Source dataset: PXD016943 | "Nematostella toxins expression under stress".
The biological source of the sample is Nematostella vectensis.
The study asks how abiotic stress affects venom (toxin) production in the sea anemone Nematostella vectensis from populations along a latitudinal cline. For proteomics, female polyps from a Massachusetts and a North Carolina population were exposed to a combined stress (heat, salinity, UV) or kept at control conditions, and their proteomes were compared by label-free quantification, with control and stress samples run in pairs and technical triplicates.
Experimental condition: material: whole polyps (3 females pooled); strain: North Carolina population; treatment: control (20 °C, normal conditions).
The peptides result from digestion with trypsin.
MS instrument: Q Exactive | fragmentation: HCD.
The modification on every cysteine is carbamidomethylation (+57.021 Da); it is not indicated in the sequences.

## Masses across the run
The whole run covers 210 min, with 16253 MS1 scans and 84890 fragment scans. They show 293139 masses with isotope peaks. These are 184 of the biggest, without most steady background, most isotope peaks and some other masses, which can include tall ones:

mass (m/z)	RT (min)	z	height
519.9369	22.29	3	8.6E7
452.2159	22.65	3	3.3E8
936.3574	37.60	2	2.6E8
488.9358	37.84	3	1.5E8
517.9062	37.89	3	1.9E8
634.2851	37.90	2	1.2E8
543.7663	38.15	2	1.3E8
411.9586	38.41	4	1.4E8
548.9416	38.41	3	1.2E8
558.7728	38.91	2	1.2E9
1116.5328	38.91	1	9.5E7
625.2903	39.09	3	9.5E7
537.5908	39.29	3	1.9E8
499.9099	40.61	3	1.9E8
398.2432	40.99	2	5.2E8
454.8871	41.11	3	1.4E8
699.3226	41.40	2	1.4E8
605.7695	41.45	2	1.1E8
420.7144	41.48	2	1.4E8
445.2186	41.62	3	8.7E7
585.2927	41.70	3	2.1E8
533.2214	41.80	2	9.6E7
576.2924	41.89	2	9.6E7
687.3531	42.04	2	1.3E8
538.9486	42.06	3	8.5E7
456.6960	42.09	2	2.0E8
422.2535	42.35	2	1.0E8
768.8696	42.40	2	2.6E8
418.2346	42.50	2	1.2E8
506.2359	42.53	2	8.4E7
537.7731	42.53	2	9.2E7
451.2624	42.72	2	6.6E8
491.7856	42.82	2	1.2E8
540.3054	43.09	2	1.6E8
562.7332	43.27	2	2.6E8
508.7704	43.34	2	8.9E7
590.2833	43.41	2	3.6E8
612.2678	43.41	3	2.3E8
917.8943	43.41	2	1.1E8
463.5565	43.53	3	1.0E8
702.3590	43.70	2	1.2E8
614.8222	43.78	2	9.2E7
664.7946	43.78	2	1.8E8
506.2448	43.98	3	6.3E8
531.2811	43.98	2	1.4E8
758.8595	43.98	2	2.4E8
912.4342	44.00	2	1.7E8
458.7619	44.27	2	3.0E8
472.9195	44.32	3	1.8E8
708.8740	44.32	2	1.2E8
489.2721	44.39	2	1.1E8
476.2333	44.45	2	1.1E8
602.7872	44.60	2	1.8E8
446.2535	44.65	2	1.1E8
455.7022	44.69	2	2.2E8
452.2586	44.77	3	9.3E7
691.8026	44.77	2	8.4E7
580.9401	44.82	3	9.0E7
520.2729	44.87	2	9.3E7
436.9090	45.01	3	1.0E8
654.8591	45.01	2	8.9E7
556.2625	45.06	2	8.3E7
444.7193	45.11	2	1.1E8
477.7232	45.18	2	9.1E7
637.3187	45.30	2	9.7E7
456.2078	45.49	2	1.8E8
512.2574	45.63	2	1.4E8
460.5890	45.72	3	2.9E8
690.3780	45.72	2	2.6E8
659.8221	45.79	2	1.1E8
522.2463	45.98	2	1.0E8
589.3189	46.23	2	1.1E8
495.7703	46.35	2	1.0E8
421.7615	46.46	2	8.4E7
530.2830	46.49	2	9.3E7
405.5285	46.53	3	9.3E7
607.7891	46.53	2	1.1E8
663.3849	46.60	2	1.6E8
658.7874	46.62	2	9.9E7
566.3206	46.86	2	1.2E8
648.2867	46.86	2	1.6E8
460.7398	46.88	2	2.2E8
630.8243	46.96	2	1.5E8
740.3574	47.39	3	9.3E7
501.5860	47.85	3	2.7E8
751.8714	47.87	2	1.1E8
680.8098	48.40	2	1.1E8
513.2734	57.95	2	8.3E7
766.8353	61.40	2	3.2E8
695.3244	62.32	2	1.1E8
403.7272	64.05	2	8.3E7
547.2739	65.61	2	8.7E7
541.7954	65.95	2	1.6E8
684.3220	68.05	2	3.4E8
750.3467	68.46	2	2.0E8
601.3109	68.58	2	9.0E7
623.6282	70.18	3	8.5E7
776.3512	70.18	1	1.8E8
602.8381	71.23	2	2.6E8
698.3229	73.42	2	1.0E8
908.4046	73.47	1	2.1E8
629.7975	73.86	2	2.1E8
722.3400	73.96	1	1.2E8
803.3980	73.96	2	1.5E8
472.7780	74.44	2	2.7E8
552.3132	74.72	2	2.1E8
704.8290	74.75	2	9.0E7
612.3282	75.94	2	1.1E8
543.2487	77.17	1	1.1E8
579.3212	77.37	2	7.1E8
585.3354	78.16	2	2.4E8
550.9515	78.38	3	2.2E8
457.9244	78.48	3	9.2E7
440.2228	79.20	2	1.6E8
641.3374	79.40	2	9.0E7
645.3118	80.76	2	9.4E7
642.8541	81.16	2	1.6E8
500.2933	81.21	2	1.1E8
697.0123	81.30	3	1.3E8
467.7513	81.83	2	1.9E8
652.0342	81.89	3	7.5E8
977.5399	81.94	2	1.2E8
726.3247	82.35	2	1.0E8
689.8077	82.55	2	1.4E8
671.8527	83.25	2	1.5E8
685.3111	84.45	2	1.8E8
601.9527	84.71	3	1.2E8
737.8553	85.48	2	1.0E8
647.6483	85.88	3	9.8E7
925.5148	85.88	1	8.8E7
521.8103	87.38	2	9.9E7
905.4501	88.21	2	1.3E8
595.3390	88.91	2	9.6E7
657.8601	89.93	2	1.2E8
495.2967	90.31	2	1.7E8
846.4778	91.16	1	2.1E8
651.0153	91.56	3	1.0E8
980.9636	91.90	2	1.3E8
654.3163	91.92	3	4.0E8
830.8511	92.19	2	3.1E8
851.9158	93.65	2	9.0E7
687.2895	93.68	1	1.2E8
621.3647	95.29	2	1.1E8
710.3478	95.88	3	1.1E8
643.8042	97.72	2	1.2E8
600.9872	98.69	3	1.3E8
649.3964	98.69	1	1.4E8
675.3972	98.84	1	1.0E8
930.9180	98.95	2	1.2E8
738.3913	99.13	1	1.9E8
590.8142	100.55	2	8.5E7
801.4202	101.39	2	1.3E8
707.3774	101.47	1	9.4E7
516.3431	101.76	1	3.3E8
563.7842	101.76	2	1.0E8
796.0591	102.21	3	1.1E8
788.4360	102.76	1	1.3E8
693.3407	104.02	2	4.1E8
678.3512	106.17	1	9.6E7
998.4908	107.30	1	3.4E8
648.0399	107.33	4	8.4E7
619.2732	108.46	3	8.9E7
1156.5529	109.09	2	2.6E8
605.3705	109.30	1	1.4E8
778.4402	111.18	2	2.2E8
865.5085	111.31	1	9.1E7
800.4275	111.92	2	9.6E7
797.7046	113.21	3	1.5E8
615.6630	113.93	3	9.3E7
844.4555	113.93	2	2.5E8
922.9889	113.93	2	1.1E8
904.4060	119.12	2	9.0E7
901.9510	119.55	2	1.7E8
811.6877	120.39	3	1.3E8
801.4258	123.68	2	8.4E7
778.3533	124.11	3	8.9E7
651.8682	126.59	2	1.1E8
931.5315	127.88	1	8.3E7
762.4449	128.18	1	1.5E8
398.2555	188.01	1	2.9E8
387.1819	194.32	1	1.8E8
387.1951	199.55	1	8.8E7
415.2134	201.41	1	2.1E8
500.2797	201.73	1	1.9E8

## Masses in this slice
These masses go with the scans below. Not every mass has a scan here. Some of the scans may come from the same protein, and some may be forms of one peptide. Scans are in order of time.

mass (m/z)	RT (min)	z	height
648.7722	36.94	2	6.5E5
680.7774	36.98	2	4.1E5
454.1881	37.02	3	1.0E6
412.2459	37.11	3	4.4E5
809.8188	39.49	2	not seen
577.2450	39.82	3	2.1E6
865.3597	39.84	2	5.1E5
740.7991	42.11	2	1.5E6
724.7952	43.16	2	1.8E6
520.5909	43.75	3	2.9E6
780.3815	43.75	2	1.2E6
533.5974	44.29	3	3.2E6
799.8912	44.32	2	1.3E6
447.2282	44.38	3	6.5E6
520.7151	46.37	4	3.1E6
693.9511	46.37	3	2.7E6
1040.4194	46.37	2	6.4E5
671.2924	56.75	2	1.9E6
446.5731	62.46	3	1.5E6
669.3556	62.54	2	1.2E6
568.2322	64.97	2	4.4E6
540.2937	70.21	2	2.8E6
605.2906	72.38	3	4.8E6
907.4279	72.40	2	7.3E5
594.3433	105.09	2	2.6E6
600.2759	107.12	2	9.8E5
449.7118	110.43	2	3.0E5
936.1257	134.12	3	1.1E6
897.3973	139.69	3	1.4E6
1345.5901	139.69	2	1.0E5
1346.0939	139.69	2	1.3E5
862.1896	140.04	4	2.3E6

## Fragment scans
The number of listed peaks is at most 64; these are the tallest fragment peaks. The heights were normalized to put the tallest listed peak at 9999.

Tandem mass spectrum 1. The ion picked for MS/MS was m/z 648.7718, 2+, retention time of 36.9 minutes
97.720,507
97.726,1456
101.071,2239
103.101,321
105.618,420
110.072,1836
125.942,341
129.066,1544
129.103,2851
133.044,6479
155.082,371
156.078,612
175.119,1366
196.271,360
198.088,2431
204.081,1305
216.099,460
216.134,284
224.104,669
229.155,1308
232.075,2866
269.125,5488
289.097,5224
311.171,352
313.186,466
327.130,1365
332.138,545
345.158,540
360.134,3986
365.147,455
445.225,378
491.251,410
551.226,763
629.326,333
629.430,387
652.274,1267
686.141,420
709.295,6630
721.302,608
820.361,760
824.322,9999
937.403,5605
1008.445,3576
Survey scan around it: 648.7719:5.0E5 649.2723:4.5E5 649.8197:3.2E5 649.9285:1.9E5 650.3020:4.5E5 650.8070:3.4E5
Candidate peptides:
1. GACAIDGTSCER 0.99
Protein: EGF-like domain-containing protein (NEMVEDRAFT_v1g240820, A7RUQ1)
Annotation: 824.322 [y7]; 709.295 [y6]; 133.044 [imm. C(cam)]; 937.403 [y8]; 289.097 [b3]; 360.134 [b4]; 1008.445 [y9]; 232.075 [int(AC)]; 101.071 [a2]; 129.066 [b2]; 175.119 [y1]; 204.081 [int(AC-CO)]; 652.274 [y5]; 551.226 [y4]; 332.138 [a4]; 345.158 [int(CAI)]

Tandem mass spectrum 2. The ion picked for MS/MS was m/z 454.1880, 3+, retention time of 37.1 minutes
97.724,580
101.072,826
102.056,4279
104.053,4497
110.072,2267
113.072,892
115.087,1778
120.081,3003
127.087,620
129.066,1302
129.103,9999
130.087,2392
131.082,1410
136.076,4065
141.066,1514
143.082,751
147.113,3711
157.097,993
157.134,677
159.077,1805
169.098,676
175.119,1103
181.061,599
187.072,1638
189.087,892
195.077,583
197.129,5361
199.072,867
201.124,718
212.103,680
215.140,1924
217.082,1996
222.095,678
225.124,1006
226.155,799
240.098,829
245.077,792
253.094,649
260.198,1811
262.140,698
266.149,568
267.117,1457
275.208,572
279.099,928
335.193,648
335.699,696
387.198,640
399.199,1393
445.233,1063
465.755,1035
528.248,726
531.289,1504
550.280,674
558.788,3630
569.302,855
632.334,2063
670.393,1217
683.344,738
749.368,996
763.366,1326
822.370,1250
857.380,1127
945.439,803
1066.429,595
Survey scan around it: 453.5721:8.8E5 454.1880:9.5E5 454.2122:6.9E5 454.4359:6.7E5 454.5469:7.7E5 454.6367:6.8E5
Candidate peptides:
1. MYDEGDDEMKK 0.90
Protein: Calcyclin-binding protein (NEMVEDRAFT_v1g166897, A7S627)
Annotation: 129.103 [y1-H2O]; 104.053 [imm. M]; 102.056 [imm. E]; 136.076 [imm. Y]; 147.113 [y1]; 130.087 [y1-NH3]; 267.117 [a2]; 822.370 [y7]; 1066.429 [y9]; 275.208 [y2]
Probably co-isolated: ASEQDFNAVHDK [z=3] - 159.077 [b2]; 262.140 [y2]; 399.199 [y3]; 569.302 [y5]; 683.344 [y6]; 945.439 [y8]

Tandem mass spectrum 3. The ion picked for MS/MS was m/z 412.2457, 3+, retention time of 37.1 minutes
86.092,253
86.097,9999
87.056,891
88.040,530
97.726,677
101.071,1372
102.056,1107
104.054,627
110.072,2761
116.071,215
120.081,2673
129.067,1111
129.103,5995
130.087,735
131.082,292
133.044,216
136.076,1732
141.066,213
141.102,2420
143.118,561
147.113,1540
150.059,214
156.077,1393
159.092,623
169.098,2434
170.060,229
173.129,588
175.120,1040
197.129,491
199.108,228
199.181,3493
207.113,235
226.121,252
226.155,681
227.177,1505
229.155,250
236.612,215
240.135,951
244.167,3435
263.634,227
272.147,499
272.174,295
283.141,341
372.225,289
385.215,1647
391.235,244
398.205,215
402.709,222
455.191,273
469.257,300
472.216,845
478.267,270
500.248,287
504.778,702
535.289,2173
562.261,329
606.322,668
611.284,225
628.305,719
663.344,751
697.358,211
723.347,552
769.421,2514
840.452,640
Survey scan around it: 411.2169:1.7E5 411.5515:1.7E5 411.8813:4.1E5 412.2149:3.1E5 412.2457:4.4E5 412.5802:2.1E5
Candidate peptides:
1. LIAPAPGDKPQK 0.95
Protein: Uncharacterized protein (NEMVEDRAFT_v1g243754, A7S9H4)
Annotation: 86.097 [imm. L/I]; 129.103 [y1-H2O]; 199.181 [a2]; 769.421 [y7]; 385.215 [y7(2+)]; 147.113 [y1]; 227.177 [b2]; 101.071 [imm. Q]; 240.135 [int(APA)]; 130.087 [y1-NH3]; 504.778 [y10(2+)]; 840.452 [y8]; 88.040 [imm. D]; 469.257 [y9(2+)]; 372.225 [y3]; 226.121 [int(APG)]; 398.205 [int(PGDK)]

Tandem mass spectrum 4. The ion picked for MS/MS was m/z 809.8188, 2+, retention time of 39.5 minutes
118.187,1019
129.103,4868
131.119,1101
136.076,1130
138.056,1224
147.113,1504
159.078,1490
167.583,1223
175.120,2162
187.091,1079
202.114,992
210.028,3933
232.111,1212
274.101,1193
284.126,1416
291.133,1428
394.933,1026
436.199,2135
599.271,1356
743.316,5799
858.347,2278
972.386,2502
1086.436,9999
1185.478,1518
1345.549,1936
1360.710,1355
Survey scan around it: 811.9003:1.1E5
Candidate peptides:
1. SADCVNNDGSYTCR 0.99
Protein: EGF-like domain-containing protein (NEMVEDRAFT_v1g102616, A7S357)
Annotation: 1086.436 [y9]; 743.316 [y6]; 972.386 [y8]; 858.347 [y7]; 175.120 [y1]; 436.199 [y3]; 1345.549 [y11]; 1185.478 [y10]; 159.078 [b2]; 599.271 [y4]; 274.101 [b3]; 136.076 [imm. Y]

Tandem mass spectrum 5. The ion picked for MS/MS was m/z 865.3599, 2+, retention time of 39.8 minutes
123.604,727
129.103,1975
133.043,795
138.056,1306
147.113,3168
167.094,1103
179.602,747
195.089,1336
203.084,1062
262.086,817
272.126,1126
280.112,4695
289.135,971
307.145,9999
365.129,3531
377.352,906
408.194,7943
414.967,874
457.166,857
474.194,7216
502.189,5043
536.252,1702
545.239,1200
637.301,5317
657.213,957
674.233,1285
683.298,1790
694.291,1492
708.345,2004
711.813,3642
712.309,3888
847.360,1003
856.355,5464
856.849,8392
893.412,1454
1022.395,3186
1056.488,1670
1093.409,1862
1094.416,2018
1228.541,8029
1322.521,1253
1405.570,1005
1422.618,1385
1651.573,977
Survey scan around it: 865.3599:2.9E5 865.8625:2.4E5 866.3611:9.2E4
Candidate peptides:
1. CFGHGDYNAATQTCK 0.99
Protein: EGF-like domain-containing protein (NEMVEDRAFT_v1g240820, A7RUQ1)
Annotation: 307.145 [y2]; 856.849 [precursor-NH3(2+)]; 1228.541 [y11]; 408.194 [y3]; 474.194 [a4]; 856.355 [precursor-H2O(2+)]; 637.301 [y5]; 502.189 [b4]; 280.112 [a2]; 712.309 [y13(2+) isotope]; 711.813 [y13(2+)]; 365.129 [b3]; 1022.395 [b9]; 147.113 [y1]; 1094.416 [b10 isotope]; 708.345 [y6]; 129.103 [y1-H2O]; 1093.409 [b10]; 683.298 [y12(2+)]; 536.252 [y4]; 1056.488 [y9]; 893.412 [y8]; 1422.618 [y13]; 195.089 [int(GH)]; 674.233 [b6]; 1322.521 [b12]; 167.094 [int(GH-CO)]; 1405.570 [b13-H2O]; 289.135 [y2-H2O]; 262.086 [int(TC)]; 133.043 [a1]

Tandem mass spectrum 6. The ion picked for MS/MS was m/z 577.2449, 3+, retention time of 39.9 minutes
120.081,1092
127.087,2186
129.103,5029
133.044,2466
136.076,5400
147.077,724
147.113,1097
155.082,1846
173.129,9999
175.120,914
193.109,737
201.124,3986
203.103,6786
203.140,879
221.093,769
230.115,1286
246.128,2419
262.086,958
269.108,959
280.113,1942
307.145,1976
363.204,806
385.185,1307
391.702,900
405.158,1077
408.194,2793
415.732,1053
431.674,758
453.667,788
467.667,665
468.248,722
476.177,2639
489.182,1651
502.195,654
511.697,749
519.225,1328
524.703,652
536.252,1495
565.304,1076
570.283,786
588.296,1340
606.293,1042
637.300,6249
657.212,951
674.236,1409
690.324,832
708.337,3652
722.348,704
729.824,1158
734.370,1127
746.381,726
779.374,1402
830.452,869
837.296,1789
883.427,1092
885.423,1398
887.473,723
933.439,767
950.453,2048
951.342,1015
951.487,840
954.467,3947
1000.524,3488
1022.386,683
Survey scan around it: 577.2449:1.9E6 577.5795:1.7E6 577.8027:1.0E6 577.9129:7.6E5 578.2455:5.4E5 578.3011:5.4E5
Same neutral mass as scan 5, at another charge and at about the same time. Shared peaks include that scan's b6, b9, y1, y2, y3, y4, y5 and y6.
Candidate peptides:
1. CFGHGDYNAATQTCK 0.99
Protein: EGF-like domain-containing protein (NEMVEDRAFT_v1g240820, A7RUQ1)
Annotation: 637.300 [y5]; 136.076 [imm. Y]; 129.103 [y1-H2O]; 708.337 [y6]; 408.194 [y3]; 476.177 [b8(2+)]; 133.044 [a1]; 307.145 [y2]; 280.113 [b5(2+)]; 837.296 [b7]; 536.252 [y4]; 674.236 [b6]; 779.374 [y7]; 519.225 [y4-NH3]; 147.113 [y1]; 120.081 [imm. F]; 951.342 [b8]; 690.324 [y6-H2O]; 511.697 [b9(2+)]; 1022.386 [b9]; 467.667 [b8-NH3(2+)]; 502.195 [b4]

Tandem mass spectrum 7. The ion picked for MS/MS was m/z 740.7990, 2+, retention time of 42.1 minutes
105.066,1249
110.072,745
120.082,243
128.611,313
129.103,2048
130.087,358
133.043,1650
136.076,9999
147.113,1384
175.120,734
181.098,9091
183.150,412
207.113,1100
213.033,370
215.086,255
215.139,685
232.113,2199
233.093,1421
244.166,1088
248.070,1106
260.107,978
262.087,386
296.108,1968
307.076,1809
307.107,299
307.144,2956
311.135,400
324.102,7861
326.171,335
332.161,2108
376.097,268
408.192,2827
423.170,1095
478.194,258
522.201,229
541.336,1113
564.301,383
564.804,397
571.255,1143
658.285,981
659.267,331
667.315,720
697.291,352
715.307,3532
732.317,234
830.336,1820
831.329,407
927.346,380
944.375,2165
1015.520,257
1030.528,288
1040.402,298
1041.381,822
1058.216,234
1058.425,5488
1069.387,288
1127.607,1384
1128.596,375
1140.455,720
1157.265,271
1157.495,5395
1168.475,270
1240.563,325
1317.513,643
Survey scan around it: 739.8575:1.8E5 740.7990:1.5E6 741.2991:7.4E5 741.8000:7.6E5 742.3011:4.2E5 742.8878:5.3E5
Candidate peptides:
1. YCVNNDGSYTCK 0.99
Protein: EGF-like domain-containing protein (NEMVEDRAFT_v1g102616, A7S357)
Annotation: 136.076 [imm. Y]; 324.102 [b2]; 1058.425 [y9]; 1157.495 [y10]; 715.307 [y6]; 307.144 [y2]; 408.192 [y3]; 232.113 [int(CV-CO)]; 944.375 [y8]; 129.103 [y1-H2O]; 296.108 [a2]; 830.336 [y7]; 133.043 [imm. C(cam)]; 147.113 [y1]; 571.255 [y4]; 423.170 [b3]; 658.285 [y5]; 260.107 [int(CV)]; 1041.381 [y9-NH3]; 1140.455 [y10-NH3]; 1317.513 [y11]; 262.087 [int(TC)]; 927.346 [y8-NH3]; 130.087 [y1-NH3]; 697.291 [y6-H2O]; 659.267 [y11(2+)]; 1040.402 [y9-H2O]

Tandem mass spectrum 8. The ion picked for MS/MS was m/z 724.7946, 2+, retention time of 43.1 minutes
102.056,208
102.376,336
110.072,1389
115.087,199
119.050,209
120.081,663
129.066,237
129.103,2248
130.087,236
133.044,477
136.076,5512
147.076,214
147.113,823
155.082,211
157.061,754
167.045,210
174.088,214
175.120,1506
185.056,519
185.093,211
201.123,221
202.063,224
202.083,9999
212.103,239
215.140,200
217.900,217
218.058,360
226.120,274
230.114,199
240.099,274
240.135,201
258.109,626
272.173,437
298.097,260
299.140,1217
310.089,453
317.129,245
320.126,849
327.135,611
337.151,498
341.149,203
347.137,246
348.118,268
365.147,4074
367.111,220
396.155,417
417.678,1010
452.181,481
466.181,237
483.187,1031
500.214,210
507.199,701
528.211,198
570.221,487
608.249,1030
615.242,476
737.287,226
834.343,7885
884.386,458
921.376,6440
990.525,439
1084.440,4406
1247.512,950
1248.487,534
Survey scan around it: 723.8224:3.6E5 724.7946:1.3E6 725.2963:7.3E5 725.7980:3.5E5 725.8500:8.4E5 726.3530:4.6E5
Candidate peptides:
1. SNYYSPETGCDR 0.99
Protein: EGF-like domain-containing protein (NEMVEDRAFT_v1g240820, A7RUQ1)
Annotation: 202.083 [b2]; 834.343 [y7]; 921.376 [y8]; 136.076 [imm. Y]; 1084.440 [y9]; 365.147 [b3]; 175.120 [y1]; 299.140 [int(YY-CO)]; 608.249 [y5]; 417.678 [y7(2+)]; 1247.512 [y10]; 507.199 [y4]; 327.135 [int(YY)]; 185.056 [b2-NH3]; 337.151 [a3]; 133.044 [imm. C(cam)]; 615.242 [b5]; 218.058 [int(GC)]; 348.118 [b3-NH3]; 347.137 [b3-H2O]; 737.287 [y6]; 174.088 [a2]; 185.093 [int(SP)]; 500.214 [a4]; 102.056 [imm. E]; 528.211 [b4]

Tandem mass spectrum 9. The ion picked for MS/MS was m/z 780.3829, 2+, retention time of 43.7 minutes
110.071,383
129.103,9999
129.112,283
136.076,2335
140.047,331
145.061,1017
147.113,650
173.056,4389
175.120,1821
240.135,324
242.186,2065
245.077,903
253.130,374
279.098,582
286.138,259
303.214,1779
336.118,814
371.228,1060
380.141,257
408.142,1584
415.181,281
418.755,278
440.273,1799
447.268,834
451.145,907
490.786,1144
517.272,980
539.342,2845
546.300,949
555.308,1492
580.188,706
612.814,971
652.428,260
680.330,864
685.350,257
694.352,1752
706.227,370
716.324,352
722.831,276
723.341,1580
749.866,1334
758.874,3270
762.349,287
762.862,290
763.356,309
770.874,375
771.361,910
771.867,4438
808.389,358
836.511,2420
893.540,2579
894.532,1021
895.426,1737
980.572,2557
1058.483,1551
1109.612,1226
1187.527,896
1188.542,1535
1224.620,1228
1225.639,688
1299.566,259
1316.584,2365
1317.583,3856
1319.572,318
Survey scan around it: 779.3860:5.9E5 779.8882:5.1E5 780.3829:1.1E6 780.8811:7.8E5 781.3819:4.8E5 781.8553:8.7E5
Candidate peptides:
1. LKEEYSQYGAVDR selected as M+2 0.90
Protein: RRM domain-containing protein (NEMVEDRAFT_v1g209974, A7SC28)
Annotation: 1317.583 [y11 isotope]; 1316.584 [y11]; 136.076 [imm. Y]; 242.186 [b2]; 175.120 [y1]; 895.426 [y8]; 1058.483 [y9]; 371.228 [b3]; 517.272 [y5]; 1187.527 [y10]; 680.330 [y6]; 770.874 [precursor-NH3(2+)]; 808.389 [y7]; 129.112 [imm. R]; 722.831 [y12(2+)]; 1299.566 [y11-NH3]

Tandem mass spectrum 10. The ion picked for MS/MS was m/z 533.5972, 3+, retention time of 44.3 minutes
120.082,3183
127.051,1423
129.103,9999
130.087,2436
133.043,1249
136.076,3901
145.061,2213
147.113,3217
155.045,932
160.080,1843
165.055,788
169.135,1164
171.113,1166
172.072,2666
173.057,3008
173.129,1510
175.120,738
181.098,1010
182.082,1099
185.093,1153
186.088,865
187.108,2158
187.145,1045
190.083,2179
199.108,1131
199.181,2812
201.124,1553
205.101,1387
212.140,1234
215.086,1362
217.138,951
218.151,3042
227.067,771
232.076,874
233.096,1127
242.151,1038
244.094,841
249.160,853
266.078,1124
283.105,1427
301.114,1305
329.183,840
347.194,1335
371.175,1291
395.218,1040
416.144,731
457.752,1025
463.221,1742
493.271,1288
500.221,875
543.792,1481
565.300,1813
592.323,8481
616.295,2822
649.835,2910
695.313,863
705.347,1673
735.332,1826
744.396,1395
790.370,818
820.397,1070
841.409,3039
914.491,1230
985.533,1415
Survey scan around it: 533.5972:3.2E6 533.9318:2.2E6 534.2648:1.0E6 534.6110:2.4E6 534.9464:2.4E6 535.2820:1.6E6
Candidate peptides:
1. DGQDPTAGLKGPDEAK 0.99
Protein: RRM domain-containing protein (NEMVEDRAFT_v1g209974, A7SC28)
Annotation: 129.103 [y1-H2O]; 592.323 [y12(2+)]; 147.113 [y1]; 218.151 [y2]; 173.057 [b2]; 649.835 [y13(2+)]; 616.295 [y6]; 130.087 [y1-NH3]; 145.061 [a2]; 705.347 [y14-NH3(2+)]; 201.124 [y2-NH3]; 543.792 [y11(2+)]; 283.105 [b3-H2O]; 985.533 [y10]; 744.396 [y7]; 347.194 [y3]; 301.114 [b3]; 493.271 [y10(2+)]; 914.491 [y9]; 242.151 [int(AGL)]; 457.752 [y9(2+)]; 155.045 [b2-H2O]; 329.183 [y3-H2O]; 416.144 [b4]

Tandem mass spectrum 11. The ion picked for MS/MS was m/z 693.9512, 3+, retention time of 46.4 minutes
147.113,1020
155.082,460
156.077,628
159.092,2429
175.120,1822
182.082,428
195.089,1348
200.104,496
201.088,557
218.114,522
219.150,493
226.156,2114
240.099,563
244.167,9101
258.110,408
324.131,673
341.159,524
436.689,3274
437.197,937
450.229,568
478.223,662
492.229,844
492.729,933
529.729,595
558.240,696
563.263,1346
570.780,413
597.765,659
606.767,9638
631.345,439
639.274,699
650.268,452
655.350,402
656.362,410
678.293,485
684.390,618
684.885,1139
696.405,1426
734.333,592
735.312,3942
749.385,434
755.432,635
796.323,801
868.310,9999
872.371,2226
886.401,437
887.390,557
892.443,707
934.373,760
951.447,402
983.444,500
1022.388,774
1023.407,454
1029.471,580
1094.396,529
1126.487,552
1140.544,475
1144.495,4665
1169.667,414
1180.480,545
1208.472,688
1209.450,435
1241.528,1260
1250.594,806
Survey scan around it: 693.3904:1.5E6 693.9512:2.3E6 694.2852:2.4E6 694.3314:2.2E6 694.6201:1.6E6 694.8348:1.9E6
Candidate peptides:
1. FRCECDPGWHGDLCDR 0.99
Protein: EGF-like domain-containing protein (NEMVEDRAFT_v1g240820, A7RUQ1)
Annotation: 868.310 [b6]; 606.767 [y10(2+)]; 735.312 [y6]; 436.689 [y7(2+)]; 159.092 [imm. W]; 872.371 [y7]; 175.120 [y1]; 195.089 [int(HG)]; 563.263 [y4]; 1022.388 [b8]; 558.240 [y9(2+)]; 1208.472 [b9]; 478.223 [int(PGWH)]; 597.765 [y10-H2O(2+)]; 529.729 [y8(2+)]; 341.159 [int(PGW)]; 678.293 [y5]; 155.082 [int(PG)]; 650.268 [int(PGWHGD)]

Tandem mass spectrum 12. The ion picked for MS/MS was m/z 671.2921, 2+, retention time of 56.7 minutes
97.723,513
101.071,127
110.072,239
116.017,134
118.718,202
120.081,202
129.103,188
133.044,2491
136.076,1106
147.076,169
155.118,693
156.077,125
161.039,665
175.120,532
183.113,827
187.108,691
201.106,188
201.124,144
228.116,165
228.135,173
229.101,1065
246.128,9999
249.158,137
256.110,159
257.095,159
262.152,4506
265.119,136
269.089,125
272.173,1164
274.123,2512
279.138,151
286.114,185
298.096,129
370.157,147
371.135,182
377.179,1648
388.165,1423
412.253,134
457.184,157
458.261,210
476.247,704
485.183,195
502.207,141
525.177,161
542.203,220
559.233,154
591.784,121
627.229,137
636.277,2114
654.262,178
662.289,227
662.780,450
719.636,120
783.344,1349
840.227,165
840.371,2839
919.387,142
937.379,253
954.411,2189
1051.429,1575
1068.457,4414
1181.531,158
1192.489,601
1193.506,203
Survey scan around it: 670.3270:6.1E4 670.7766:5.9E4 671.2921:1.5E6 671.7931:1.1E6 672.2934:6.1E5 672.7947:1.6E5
Candidate peptides:
1. CLNNGFCVDSR 0.99
Protein: EGF-like domain-containing protein (NEMVEDRAFT_v1g240820, A7RUQ1)
Annotation: 246.128 [a2]; 262.152 [y2]; 1068.457 [y9]; 840.371 [y7]; 274.123 [b2]; 133.044 [a1]; 954.411 [y8]; 636.277 [y5]; 377.179 [y3]; 1051.429 [y9-NH3]; 388.165 [b3]; 783.344 [y6]; 476.247 [y4]; 175.120 [y1]; 662.780 [precursor-NH3(2+)]; 937.379 [y8-NH3]; 662.289 [precursor-H2O(2+)]; 542.203 [b5-NH3]; 120.081 [imm. F]; 485.183 [b4-NH3]; 286.114 [int(NNG)]; 371.135 [b3-NH3]; 228.135 [int(LN)]; 256.110 [b2-H2O]; 1181.531 [y10]; 559.233 [b5]; 370.157 [b3-H2O]; 502.207 [b4]

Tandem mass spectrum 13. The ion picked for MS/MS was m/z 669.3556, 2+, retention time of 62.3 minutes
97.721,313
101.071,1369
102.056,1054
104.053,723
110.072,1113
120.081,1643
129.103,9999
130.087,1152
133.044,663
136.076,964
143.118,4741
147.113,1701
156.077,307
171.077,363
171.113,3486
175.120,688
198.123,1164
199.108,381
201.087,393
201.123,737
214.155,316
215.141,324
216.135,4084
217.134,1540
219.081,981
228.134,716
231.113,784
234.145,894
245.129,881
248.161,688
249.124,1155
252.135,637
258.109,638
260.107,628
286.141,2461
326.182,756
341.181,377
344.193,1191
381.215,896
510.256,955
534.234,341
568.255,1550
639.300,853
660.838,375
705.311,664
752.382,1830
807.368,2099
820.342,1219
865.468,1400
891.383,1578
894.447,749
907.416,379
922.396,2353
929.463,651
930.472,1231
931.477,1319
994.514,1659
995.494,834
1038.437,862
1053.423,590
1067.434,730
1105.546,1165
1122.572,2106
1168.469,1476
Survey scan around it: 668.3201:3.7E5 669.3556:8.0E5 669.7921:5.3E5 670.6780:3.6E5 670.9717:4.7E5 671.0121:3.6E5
Candidate peptides:
1. SKQEILEEFSK 0.99
Protein: RRM domain-containing protein (NEMVEDRAFT_v1g209974, A7SC28)
Annotation: 129.103 [y1-H2O]; 216.135 [b2]; 1122.572 [y9]; 752.382 [y6]; 147.113 [y1]; 994.514 [y8]; 120.081 [imm. F]; 865.468 [y7]; 101.071 [imm. Q]; 344.193 [b3]; 1105.546 [y9-NH3]; 198.123 [b2-H2O]; 130.087 [y1-NH3]; 102.056 [imm. E]; 510.256 [y4]; 381.215 [y3]; 234.145 [y2]; 639.300 [y5]; 326.182 [b3-H2O]; 199.108 [b2-NH3]; 660.838 [precursor-NH3(2+)]

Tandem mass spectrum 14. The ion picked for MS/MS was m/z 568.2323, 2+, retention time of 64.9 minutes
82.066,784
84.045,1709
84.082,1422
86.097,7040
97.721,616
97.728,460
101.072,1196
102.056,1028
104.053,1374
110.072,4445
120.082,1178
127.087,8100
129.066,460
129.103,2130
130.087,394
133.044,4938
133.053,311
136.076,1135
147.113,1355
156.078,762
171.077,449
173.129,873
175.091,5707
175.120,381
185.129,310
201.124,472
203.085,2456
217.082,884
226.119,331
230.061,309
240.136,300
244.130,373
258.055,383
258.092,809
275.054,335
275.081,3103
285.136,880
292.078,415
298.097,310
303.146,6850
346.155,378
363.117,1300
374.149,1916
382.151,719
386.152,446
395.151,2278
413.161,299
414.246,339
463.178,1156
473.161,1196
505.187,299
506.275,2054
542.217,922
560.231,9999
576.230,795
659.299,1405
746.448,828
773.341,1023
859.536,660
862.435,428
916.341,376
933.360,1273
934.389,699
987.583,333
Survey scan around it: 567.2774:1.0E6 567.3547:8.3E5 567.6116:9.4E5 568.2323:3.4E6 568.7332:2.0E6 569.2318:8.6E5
Candidate peptides:
1. AMCNVPCHF 0.99
Protein: EGF-like domain-containing protein (NEMVEDRAFT_v1g240820, A7RUQ1)
Annotation: 560.231 [y4]; 303.146 [y2]; 175.091 [a2]; 133.044 [imm. C(cam)]; 110.072 [imm. H]; 275.081 [int(CN)]; 203.085 [b2]; 395.151 [int(PCH)]; 374.149 [int(CNV)]; 659.299 [y5]; 104.053 [imm. M]; 363.117 [b3]; 120.082 [imm. F]; 463.178 [y3]; 773.341 [y6]; 542.217 [y4-H2O]; 285.136 [y2-H2O]; 258.092 [int(PC)]; 576.230 [b5]; 292.078 [int(MC)]; 916.341 [y7-NH3]; 298.097 [int(CH)]; 505.187 [int(MCNV)]

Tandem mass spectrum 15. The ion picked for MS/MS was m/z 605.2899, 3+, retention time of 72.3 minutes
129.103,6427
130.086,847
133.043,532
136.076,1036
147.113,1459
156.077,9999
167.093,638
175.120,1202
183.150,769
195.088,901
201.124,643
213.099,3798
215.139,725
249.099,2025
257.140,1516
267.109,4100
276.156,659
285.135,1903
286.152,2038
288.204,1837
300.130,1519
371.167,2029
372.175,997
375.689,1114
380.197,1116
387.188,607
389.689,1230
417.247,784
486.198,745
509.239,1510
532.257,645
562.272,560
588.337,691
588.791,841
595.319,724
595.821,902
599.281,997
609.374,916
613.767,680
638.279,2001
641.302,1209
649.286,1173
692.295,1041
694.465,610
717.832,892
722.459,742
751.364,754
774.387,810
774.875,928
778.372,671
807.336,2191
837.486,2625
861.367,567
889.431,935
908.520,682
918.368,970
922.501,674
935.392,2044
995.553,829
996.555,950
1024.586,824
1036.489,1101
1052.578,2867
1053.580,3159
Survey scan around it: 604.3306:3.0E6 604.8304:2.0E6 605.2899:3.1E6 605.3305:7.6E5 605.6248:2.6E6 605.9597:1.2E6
Candidate peptides:
1. [Acetyl]-SHLEELKQDCDELR 0.99
Protein: Calcyclin-binding protein (NEMVEDRAFT_v1g166897, A7S627)
Annotation: 267.109 [b2]; 807.336 [y6]; 935.392 [y7]; 249.099 [b2-H2O]; 638.279 [b5]; 288.204 [y2]; 509.239 [b4]; 175.120 [y1]; 380.197 [b3]; 372.175 [int(LEE)]; 599.281 [precursor-H2O(3+)]; 918.368 [y7-NH3]; 717.832 [y11(2+)]; 588.791 [y9(2+)]; 417.247 [y3]; 751.364 [b6]; 562.272 [y13(3+)]; 133.043 [imm. C(cam)]

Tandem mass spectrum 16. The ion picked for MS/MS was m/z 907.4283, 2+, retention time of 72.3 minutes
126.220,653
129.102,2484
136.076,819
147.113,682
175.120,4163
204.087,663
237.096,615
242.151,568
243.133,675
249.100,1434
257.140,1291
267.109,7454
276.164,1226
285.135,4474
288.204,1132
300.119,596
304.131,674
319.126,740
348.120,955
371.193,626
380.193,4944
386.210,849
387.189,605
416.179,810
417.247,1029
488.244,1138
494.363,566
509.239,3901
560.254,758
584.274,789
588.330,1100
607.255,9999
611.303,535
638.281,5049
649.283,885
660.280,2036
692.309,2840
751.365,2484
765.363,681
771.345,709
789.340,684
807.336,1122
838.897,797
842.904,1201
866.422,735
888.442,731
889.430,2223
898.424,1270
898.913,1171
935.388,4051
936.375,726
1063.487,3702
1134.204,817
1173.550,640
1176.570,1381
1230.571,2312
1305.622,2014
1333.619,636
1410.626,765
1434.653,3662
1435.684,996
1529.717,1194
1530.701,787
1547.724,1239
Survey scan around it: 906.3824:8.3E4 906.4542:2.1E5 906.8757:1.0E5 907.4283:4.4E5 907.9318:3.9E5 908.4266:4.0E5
Same neutral mass as scan 15, in a different charge state and at about the same time. The peaks in common include scan 15's b4, b5, b6, y1, y2, y3, y6 and y7.
Candidate peptides:
1. [Acetyl]-SHLEELKQDCDELR 0.99
Protein: Calcyclin-binding protein (NEMVEDRAFT_v1g166897, A7S627)
Annotation: 267.109 [b2]; 638.281 [b5]; 380.193 [b3]; 175.120 [y1]; 935.388 [y7]; 509.239 [b4]; 1063.487 [y8]; 1434.653 [y11]; 692.309 [y5]; 751.365 [b6]; 1305.622 [y10]; 249.100 [b2-H2O]; 1176.570 [y9]; 898.424 [precursor-H2O(2+)]; 1547.724 [y12]; 842.904 [y13(2+)]; 1529.717 [y12-H2O]; 898.913 [precursor-NH3(2+)]; 288.204 [y2]; 807.336 [y6]; 417.247 [y3]; 1530.701 [y12-NH3]; 765.363 [y12-H2O(2+)]; 243.133 [int(LE)]

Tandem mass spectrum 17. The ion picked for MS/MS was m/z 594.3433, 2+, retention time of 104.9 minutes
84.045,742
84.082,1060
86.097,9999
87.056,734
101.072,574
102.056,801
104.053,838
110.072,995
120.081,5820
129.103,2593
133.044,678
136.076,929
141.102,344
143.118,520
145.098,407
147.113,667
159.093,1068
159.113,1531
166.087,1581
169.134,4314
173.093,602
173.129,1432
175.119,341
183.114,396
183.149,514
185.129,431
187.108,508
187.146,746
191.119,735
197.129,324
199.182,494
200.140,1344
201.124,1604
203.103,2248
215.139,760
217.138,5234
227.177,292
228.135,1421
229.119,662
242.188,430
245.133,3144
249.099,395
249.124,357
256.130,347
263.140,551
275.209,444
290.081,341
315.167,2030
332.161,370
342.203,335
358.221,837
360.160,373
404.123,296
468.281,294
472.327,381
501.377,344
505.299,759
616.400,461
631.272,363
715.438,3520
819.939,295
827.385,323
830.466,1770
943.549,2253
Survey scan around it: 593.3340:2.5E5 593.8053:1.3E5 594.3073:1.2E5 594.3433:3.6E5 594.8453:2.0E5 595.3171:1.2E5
Candidate peptides:
1. LMIDPISGLTK 0.99
Protein: RRM domain-containing protein (NEMVEDRAFT_v1g209974, A7SC28)
Annotation: 86.097 [imm. L/I]; 217.138 [a2]; 715.438 [y7]; 245.133 [b2]; 129.103 [y1-H2O]; 943.549 [y9]; 830.466 [y8]; 84.082 [imm. K-NH3]; 104.053 [imm. M]; 358.221 [b3]; 505.299 [y5]; 147.113 [y1]; 360.160 [int(MID)]; 468.281 [int(PISGL)]

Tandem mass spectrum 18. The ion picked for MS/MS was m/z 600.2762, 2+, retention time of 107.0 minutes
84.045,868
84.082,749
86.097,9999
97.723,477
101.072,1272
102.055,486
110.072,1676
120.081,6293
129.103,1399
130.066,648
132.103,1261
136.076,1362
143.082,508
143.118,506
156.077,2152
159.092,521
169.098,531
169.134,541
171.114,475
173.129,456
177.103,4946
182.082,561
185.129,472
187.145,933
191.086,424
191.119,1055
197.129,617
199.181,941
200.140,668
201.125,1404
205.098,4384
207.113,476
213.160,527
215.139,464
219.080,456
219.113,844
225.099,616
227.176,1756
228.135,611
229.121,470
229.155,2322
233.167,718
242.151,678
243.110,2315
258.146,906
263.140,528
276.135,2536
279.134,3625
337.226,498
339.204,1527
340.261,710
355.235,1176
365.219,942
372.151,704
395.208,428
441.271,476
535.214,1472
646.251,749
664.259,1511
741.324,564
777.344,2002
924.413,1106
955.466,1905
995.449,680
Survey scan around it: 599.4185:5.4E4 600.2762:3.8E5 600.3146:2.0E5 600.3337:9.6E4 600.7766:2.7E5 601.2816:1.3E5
Candidate peptides:
1. GFAFLEYESH 0.99
Protein: RRM domain-containing protein (NEMVEDRAFT_v1g209974, A7SC28)
Annotation: 86.097 [imm. L/I]; 120.081 [imm. F]; 177.103 [a2]; 205.098 [b2]; 276.135 [b3]; 243.110 [y2]; 156.077 [y1]; 777.344 [y6]; 110.072 [imm. H]; 664.259 [y5]; 535.214 [y4]; 136.076 [imm. Y]; 924.413 [y7]; 191.119 [int(FA-CO)]; 84.045 [imm. E-H2O]; 219.113 [int(FA)]; 646.251 [y5-H2O]; 372.151 [y3]; 995.449 [y8]; 225.099 [y2-H2O]; 102.055 [imm. E]

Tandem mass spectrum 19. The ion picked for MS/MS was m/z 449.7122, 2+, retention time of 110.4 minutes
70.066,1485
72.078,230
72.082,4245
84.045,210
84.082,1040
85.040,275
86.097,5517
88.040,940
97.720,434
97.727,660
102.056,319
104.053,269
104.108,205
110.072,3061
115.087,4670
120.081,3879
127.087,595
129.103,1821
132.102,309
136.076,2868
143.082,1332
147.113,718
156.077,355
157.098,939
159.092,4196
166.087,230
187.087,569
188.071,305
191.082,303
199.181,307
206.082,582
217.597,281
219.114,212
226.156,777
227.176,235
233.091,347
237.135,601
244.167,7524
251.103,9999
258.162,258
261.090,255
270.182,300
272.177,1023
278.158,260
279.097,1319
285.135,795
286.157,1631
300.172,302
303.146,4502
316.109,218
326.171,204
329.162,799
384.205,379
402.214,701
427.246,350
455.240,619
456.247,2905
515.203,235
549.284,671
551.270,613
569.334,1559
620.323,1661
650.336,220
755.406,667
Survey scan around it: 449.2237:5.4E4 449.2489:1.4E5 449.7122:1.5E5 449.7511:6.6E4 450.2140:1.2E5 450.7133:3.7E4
Candidate peptides:
1. DYAFVHF 0.80
2. other 0.20
Protein: RRM domain-containing protein (NEMVEDRAFT_v1g209974, A7SC28), if the peptide is right
Annotation: 251.103 [a2]; 303.146 [y2]; 72.082 [imm. V]; 120.081 [imm. F]; 110.072 [imm. H]; 136.076 [imm. Y]; 620.323 [y5]; 279.097 [b2]; 88.040 [a1]; 285.135 [y2-H2O]; 402.214 [y3]; 549.284 [y4]; 455.240 [int(AFVH)]; 237.135 [int(VH)]; 384.205 [y3-H2O]; 261.090 [b2-H2O]; 166.087 [y1]; 219.114 [int(AF)]

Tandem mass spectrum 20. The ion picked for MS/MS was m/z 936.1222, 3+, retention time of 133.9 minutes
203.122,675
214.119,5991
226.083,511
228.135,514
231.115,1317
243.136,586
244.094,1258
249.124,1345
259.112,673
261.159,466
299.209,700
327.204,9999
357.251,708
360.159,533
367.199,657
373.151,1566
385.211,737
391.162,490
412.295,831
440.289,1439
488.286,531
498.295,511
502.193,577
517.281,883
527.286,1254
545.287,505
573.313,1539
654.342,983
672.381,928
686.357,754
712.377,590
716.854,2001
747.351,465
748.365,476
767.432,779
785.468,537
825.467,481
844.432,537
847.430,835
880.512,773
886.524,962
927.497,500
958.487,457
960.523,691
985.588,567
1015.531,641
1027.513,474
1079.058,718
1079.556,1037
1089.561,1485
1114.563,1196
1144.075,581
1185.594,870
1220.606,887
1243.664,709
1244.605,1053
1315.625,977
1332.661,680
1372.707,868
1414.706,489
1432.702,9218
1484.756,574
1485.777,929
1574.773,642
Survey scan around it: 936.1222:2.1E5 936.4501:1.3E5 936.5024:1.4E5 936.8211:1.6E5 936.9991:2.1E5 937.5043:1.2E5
Candidate peptides:
1. EFNEEGALEVLNQFASSDLSHVQNK selected as M+1 0.98
Protein: RRM domain-containing protein (NEMVEDRAFT_v1g209974, A7SC28)
Annotation: 373.151 [b3-H2O]; 249.124 [a2]; 1114.563 [y10]; 1079.556 [y20(2+) isotope]; 1315.625 [y12-NH3]; 1185.594 [y11]; 1079.058 [y20(2+)]; 1332.661 [y12]; 259.112 [b2-H2O]; 1574.773 [y14]; 712.377 [y6]; 502.193 [b4-H2O]; 844.432 [y15(2+)]; 488.286 [y4]; 391.162 [b3]; 825.467 [y7]; 1027.513 [y9]; 261.159 [y2]; 958.487 [y17(2+)]

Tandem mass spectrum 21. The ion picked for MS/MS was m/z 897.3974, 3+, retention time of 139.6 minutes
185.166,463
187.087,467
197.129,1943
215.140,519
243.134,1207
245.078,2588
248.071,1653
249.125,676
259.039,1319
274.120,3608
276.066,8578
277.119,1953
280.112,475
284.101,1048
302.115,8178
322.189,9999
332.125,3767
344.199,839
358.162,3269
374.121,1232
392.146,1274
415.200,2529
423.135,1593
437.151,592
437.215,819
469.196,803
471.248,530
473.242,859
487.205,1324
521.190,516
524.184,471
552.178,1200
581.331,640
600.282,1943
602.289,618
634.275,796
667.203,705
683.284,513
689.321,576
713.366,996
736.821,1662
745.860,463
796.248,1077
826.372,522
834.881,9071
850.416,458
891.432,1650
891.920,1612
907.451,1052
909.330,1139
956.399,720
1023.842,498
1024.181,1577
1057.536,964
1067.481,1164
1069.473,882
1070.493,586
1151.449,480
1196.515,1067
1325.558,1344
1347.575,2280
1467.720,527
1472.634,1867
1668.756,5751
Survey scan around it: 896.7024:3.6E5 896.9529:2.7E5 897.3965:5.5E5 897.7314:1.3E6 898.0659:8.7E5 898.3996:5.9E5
Candidate peptides:
1. DCFEDELIPVFEECGHIYDFR 0.99
Protein: RRM domain-containing protein (NEMVEDRAFT_v1g209974, A7SC28)
Annotation: 322.189 [y2]; 834.881 [y13(2+)]; 276.066 [b2]; 1668.756 [y13]; 358.162 [int(DEL)]; 245.078 [int(ED)]; 277.119 [int(FE)]; 197.129 [int(PV)]; 600.282 [y4]; 1472.634 [y11]; 736.821 [y11(2+)]; 248.071 [a2]; 891.432 [y14(2+)]; 423.135 [b3]; 1325.558 [y10]; 487.205 [int(EDEL)]; 392.146 [int(FED)]; 374.121 [int(EDE)]; 243.134 [int(EL)]; 552.178 [b4]; 1067.481 [y8]; 909.330 [b7]; 796.248 [b6]; 1196.515 [y9]; 907.451 [y7]; 713.366 [y5]; 473.242 [int(PVFE)]; 344.199 [int(PVF)]; 437.215 [y3]; 667.203 [b5]; 249.125 [int(FE-CO)]; 437.151 [int(CFE)]; 471.248 [int(DELI)]; 826.372 [y13-NH3(2+)]; 215.140 [int(EL-CO)]; 521.190 [int(FEDE)]; 524.184 [a4]; 850.416 [y6]

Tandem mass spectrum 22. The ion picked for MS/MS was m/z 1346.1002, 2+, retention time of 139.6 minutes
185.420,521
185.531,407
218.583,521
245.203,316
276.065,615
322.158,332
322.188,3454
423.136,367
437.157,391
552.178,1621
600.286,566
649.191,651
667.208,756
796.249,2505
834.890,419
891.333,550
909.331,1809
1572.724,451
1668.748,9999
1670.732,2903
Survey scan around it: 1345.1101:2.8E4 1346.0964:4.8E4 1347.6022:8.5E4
Candidate peptides:
1. DCFEDELIPVFEECGHIYDFR selected as M+1 0.90
Protein: RRM domain-containing protein (NEMVEDRAFT_v1g209974, A7SC28)
Annotation: 1668.748 [y13]; 322.188 [y2]; 796.249 [b6]; 909.331 [b7]; 552.178 [b4]; 667.208 [b5]; 649.191 [b5-H2O]; 276.065 [b2]; 600.286 [y4]; 891.333 [b7-H2O]; 834.890 [y13(2+)]; 423.136 [b3]

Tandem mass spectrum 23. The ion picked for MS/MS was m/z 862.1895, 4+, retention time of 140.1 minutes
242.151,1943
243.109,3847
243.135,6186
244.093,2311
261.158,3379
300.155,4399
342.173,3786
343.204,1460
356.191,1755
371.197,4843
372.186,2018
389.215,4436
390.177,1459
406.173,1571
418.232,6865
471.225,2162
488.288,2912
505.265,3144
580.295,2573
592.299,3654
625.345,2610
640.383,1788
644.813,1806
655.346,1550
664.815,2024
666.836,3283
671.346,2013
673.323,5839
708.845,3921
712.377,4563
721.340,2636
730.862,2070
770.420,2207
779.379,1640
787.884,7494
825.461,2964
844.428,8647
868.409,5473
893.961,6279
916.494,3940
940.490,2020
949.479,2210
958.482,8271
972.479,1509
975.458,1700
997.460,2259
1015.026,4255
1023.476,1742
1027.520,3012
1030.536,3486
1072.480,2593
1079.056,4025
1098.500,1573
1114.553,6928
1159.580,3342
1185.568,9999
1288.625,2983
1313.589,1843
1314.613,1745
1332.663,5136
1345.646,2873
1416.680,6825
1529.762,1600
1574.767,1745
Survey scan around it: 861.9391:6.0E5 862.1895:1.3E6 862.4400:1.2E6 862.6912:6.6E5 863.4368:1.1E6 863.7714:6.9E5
Candidate peptides:
1. ALDALREFNEEGALEVLNQFASSDLSHVQNK selected as M+1 0.99
Protein: RRM domain-containing protein (NEMVEDRAFT_v1g209974, A7SC28)
Annotation: 844.428 [y15(2+)]; 958.482 [y17(2+)]; 787.884 [y14(2+)]; 1114.553 [y10]; 1416.680 [b13]; 893.961 [y16(2+)]; 243.135 [int(LE)]; 673.323 [b12(2+)]; 1332.663 [y12]; 371.197 [b4]; 712.377 [y6]; 389.215 [y3]; 300.155 [b3]; 1015.026 [y18(2+)]; 1079.056 [y20(2+)]; 916.494 [b8]; 708.845 [b13(2+)]; 243.109 [int(NQ)]; 1030.536 [b9]; 261.158 [y2]; 1159.580 [b10]; 666.836 [y12(2+)]; 505.265 [y9-H2O(2+)]; 1027.520 [y9]; 1288.625 [b11]; 825.461 [y7]; 488.288 [y4]; 1345.646 [b12]; 625.345 [y5]; 580.295 [b10(2+)]; 244.093 [int(NE)]; 949.479 [y17-H2O(2+)]; 730.862 [y13(2+)]; 664.815 [b12-NH3(2+)]; 940.490 [y8]; 372.186 [y10(3+)]; 242.151 [int(GAL)]; 644.813 [b11(2+)]; 640.383 [b6]; 1574.767 [y14]; 779.379 [y14-NH3(2+)]; 1529.762 [b14]; 390.177 [int(NQF)]

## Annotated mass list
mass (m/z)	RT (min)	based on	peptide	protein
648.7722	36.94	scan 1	GACAIDGTSCER	EGF-like domain-containing protein (A7RUQ1)
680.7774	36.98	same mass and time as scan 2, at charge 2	MYDEGDDEMKK	Calcyclin-binding protein (A7S627)
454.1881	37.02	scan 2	MYDEGDDEMKK	Calcyclin-binding protein (A7S627)
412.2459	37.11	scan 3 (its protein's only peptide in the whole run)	LIAPAPGDKPQK	Uncharacterized protein (A7S9H4) (rests on one peptide)
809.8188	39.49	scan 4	SADCVNNDGSYTCR	EGF-like domain-containing protein (A7S357)
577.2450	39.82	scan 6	CFGHGDYNAATQTCK	EGF-like domain-containing protein (A7RUQ1)
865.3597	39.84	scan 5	CFGHGDYNAATQTCK	EGF-like domain-containing protein (A7RUQ1)
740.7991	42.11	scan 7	YCVNNDGSYTCK	EGF-like domain-containing protein (A7S357)
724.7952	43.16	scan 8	SNYYSPETGCDR	EGF-like domain-containing protein (A7RUQ1)
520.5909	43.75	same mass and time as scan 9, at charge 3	LKEEYSQYGAVDR selected as M+2	RRM domain-containing protein (A7SC28)
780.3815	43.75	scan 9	LKEEYSQYGAVDR selected as M+2	RRM domain-containing protein (A7SC28)
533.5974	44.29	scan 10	DGQDPTAGLKGPDEAK	RRM domain-containing protein (A7SC28)
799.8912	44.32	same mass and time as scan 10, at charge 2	DGQDPTAGLKGPDEAK	RRM domain-containing protein (A7SC28)
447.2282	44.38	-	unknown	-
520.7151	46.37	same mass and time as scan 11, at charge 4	FRCECDPGWHGDLCDR	EGF-like domain-containing protein (A7RUQ1)
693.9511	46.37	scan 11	FRCECDPGWHGDLCDR	EGF-like domain-containing protein (A7RUQ1)
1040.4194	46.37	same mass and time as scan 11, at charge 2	FRCECDPGWHGDLCDR	EGF-like domain-containing protein (A7RUQ1)
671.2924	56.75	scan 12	CLNNGFCVDSR	EGF-like domain-containing protein (A7RUQ1)
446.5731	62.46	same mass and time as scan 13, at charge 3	SKQEILEEFSK	RRM domain-containing protein (A7SC28)
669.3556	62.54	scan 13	SKQEILEEFSK	RRM domain-containing protein (A7SC28)
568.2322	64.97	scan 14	AMCNVPCHF	EGF-like domain-containing protein (A7RUQ1)
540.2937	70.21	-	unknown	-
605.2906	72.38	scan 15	[Acetyl]-SHLEELKQDCDELR	Calcyclin-binding protein (A7S627)
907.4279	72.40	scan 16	[Acetyl]-SHLEELKQDCDELR	Calcyclin-binding protein (A7S627)
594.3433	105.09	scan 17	LMIDPISGLTK	RRM domain-containing protein (A7SC28)
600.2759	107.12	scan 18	GFAFLEYESH	RRM domain-containing protein (A7SC28)
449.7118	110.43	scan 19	DYAFVHF (uncertain)	RRM domain-containing protein (A7SC28), if the peptide is right
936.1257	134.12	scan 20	EFNEEGALEVLNQFASSDLSHVQNK selected as M+1	RRM domain-containing protein (A7SC28)
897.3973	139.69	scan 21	DCFEDELIPVFEECGHIYDFR	RRM domain-containing protein (A7SC28)
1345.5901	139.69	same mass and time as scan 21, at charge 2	DCFEDELIPVFEECGHIYDFR	RRM domain-containing protein (A7SC28)
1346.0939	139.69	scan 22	DCFEDELIPVFEECGHIYDFR selected as M+1	RRM domain-containing protein (A7SC28)
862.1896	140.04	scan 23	ALDALREFNEEGALEVLNQFASSDLSHVQNK selected as M+1	RRM domain-containing protein (A7SC28)

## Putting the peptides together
- Scans 1, 5, 6, 8, 11, 12 and 14: 6 peptides of EGF-like domain-containing protein (NEMVEDRAFT_v1g240820, A7RUQ1). These scans cover residues 60-74, 108-119, 151-175, 189-200 and 209-219 of its 670 residues.
- Scans 2, 15 and 16: 2 peptides of Calcyclin-binding protein (NEMVEDRAFT_v1g166897, A7S627). These scans cover residues 2-15 and 199-209 of its 227 residues.
- Scans 4 and 7: 2 peptides of EGF-like domain-containing protein (NEMVEDRAFT_v1g102616, A7S357). These scans cover residues 191-202 and 230-243 of its 720 residues.
- Scans 9, 10, 13, 17, 18, 20, 21, 22 and 23: 8 peptides of RRM domain-containing protein (NEMVEDRAFT_v1g209974, A7SC28). These scans cover residues 45-75, 95-110, 162-193, 245-255, 277-286 and 345-357 of its 587 residues. Scan 19 may belong here too.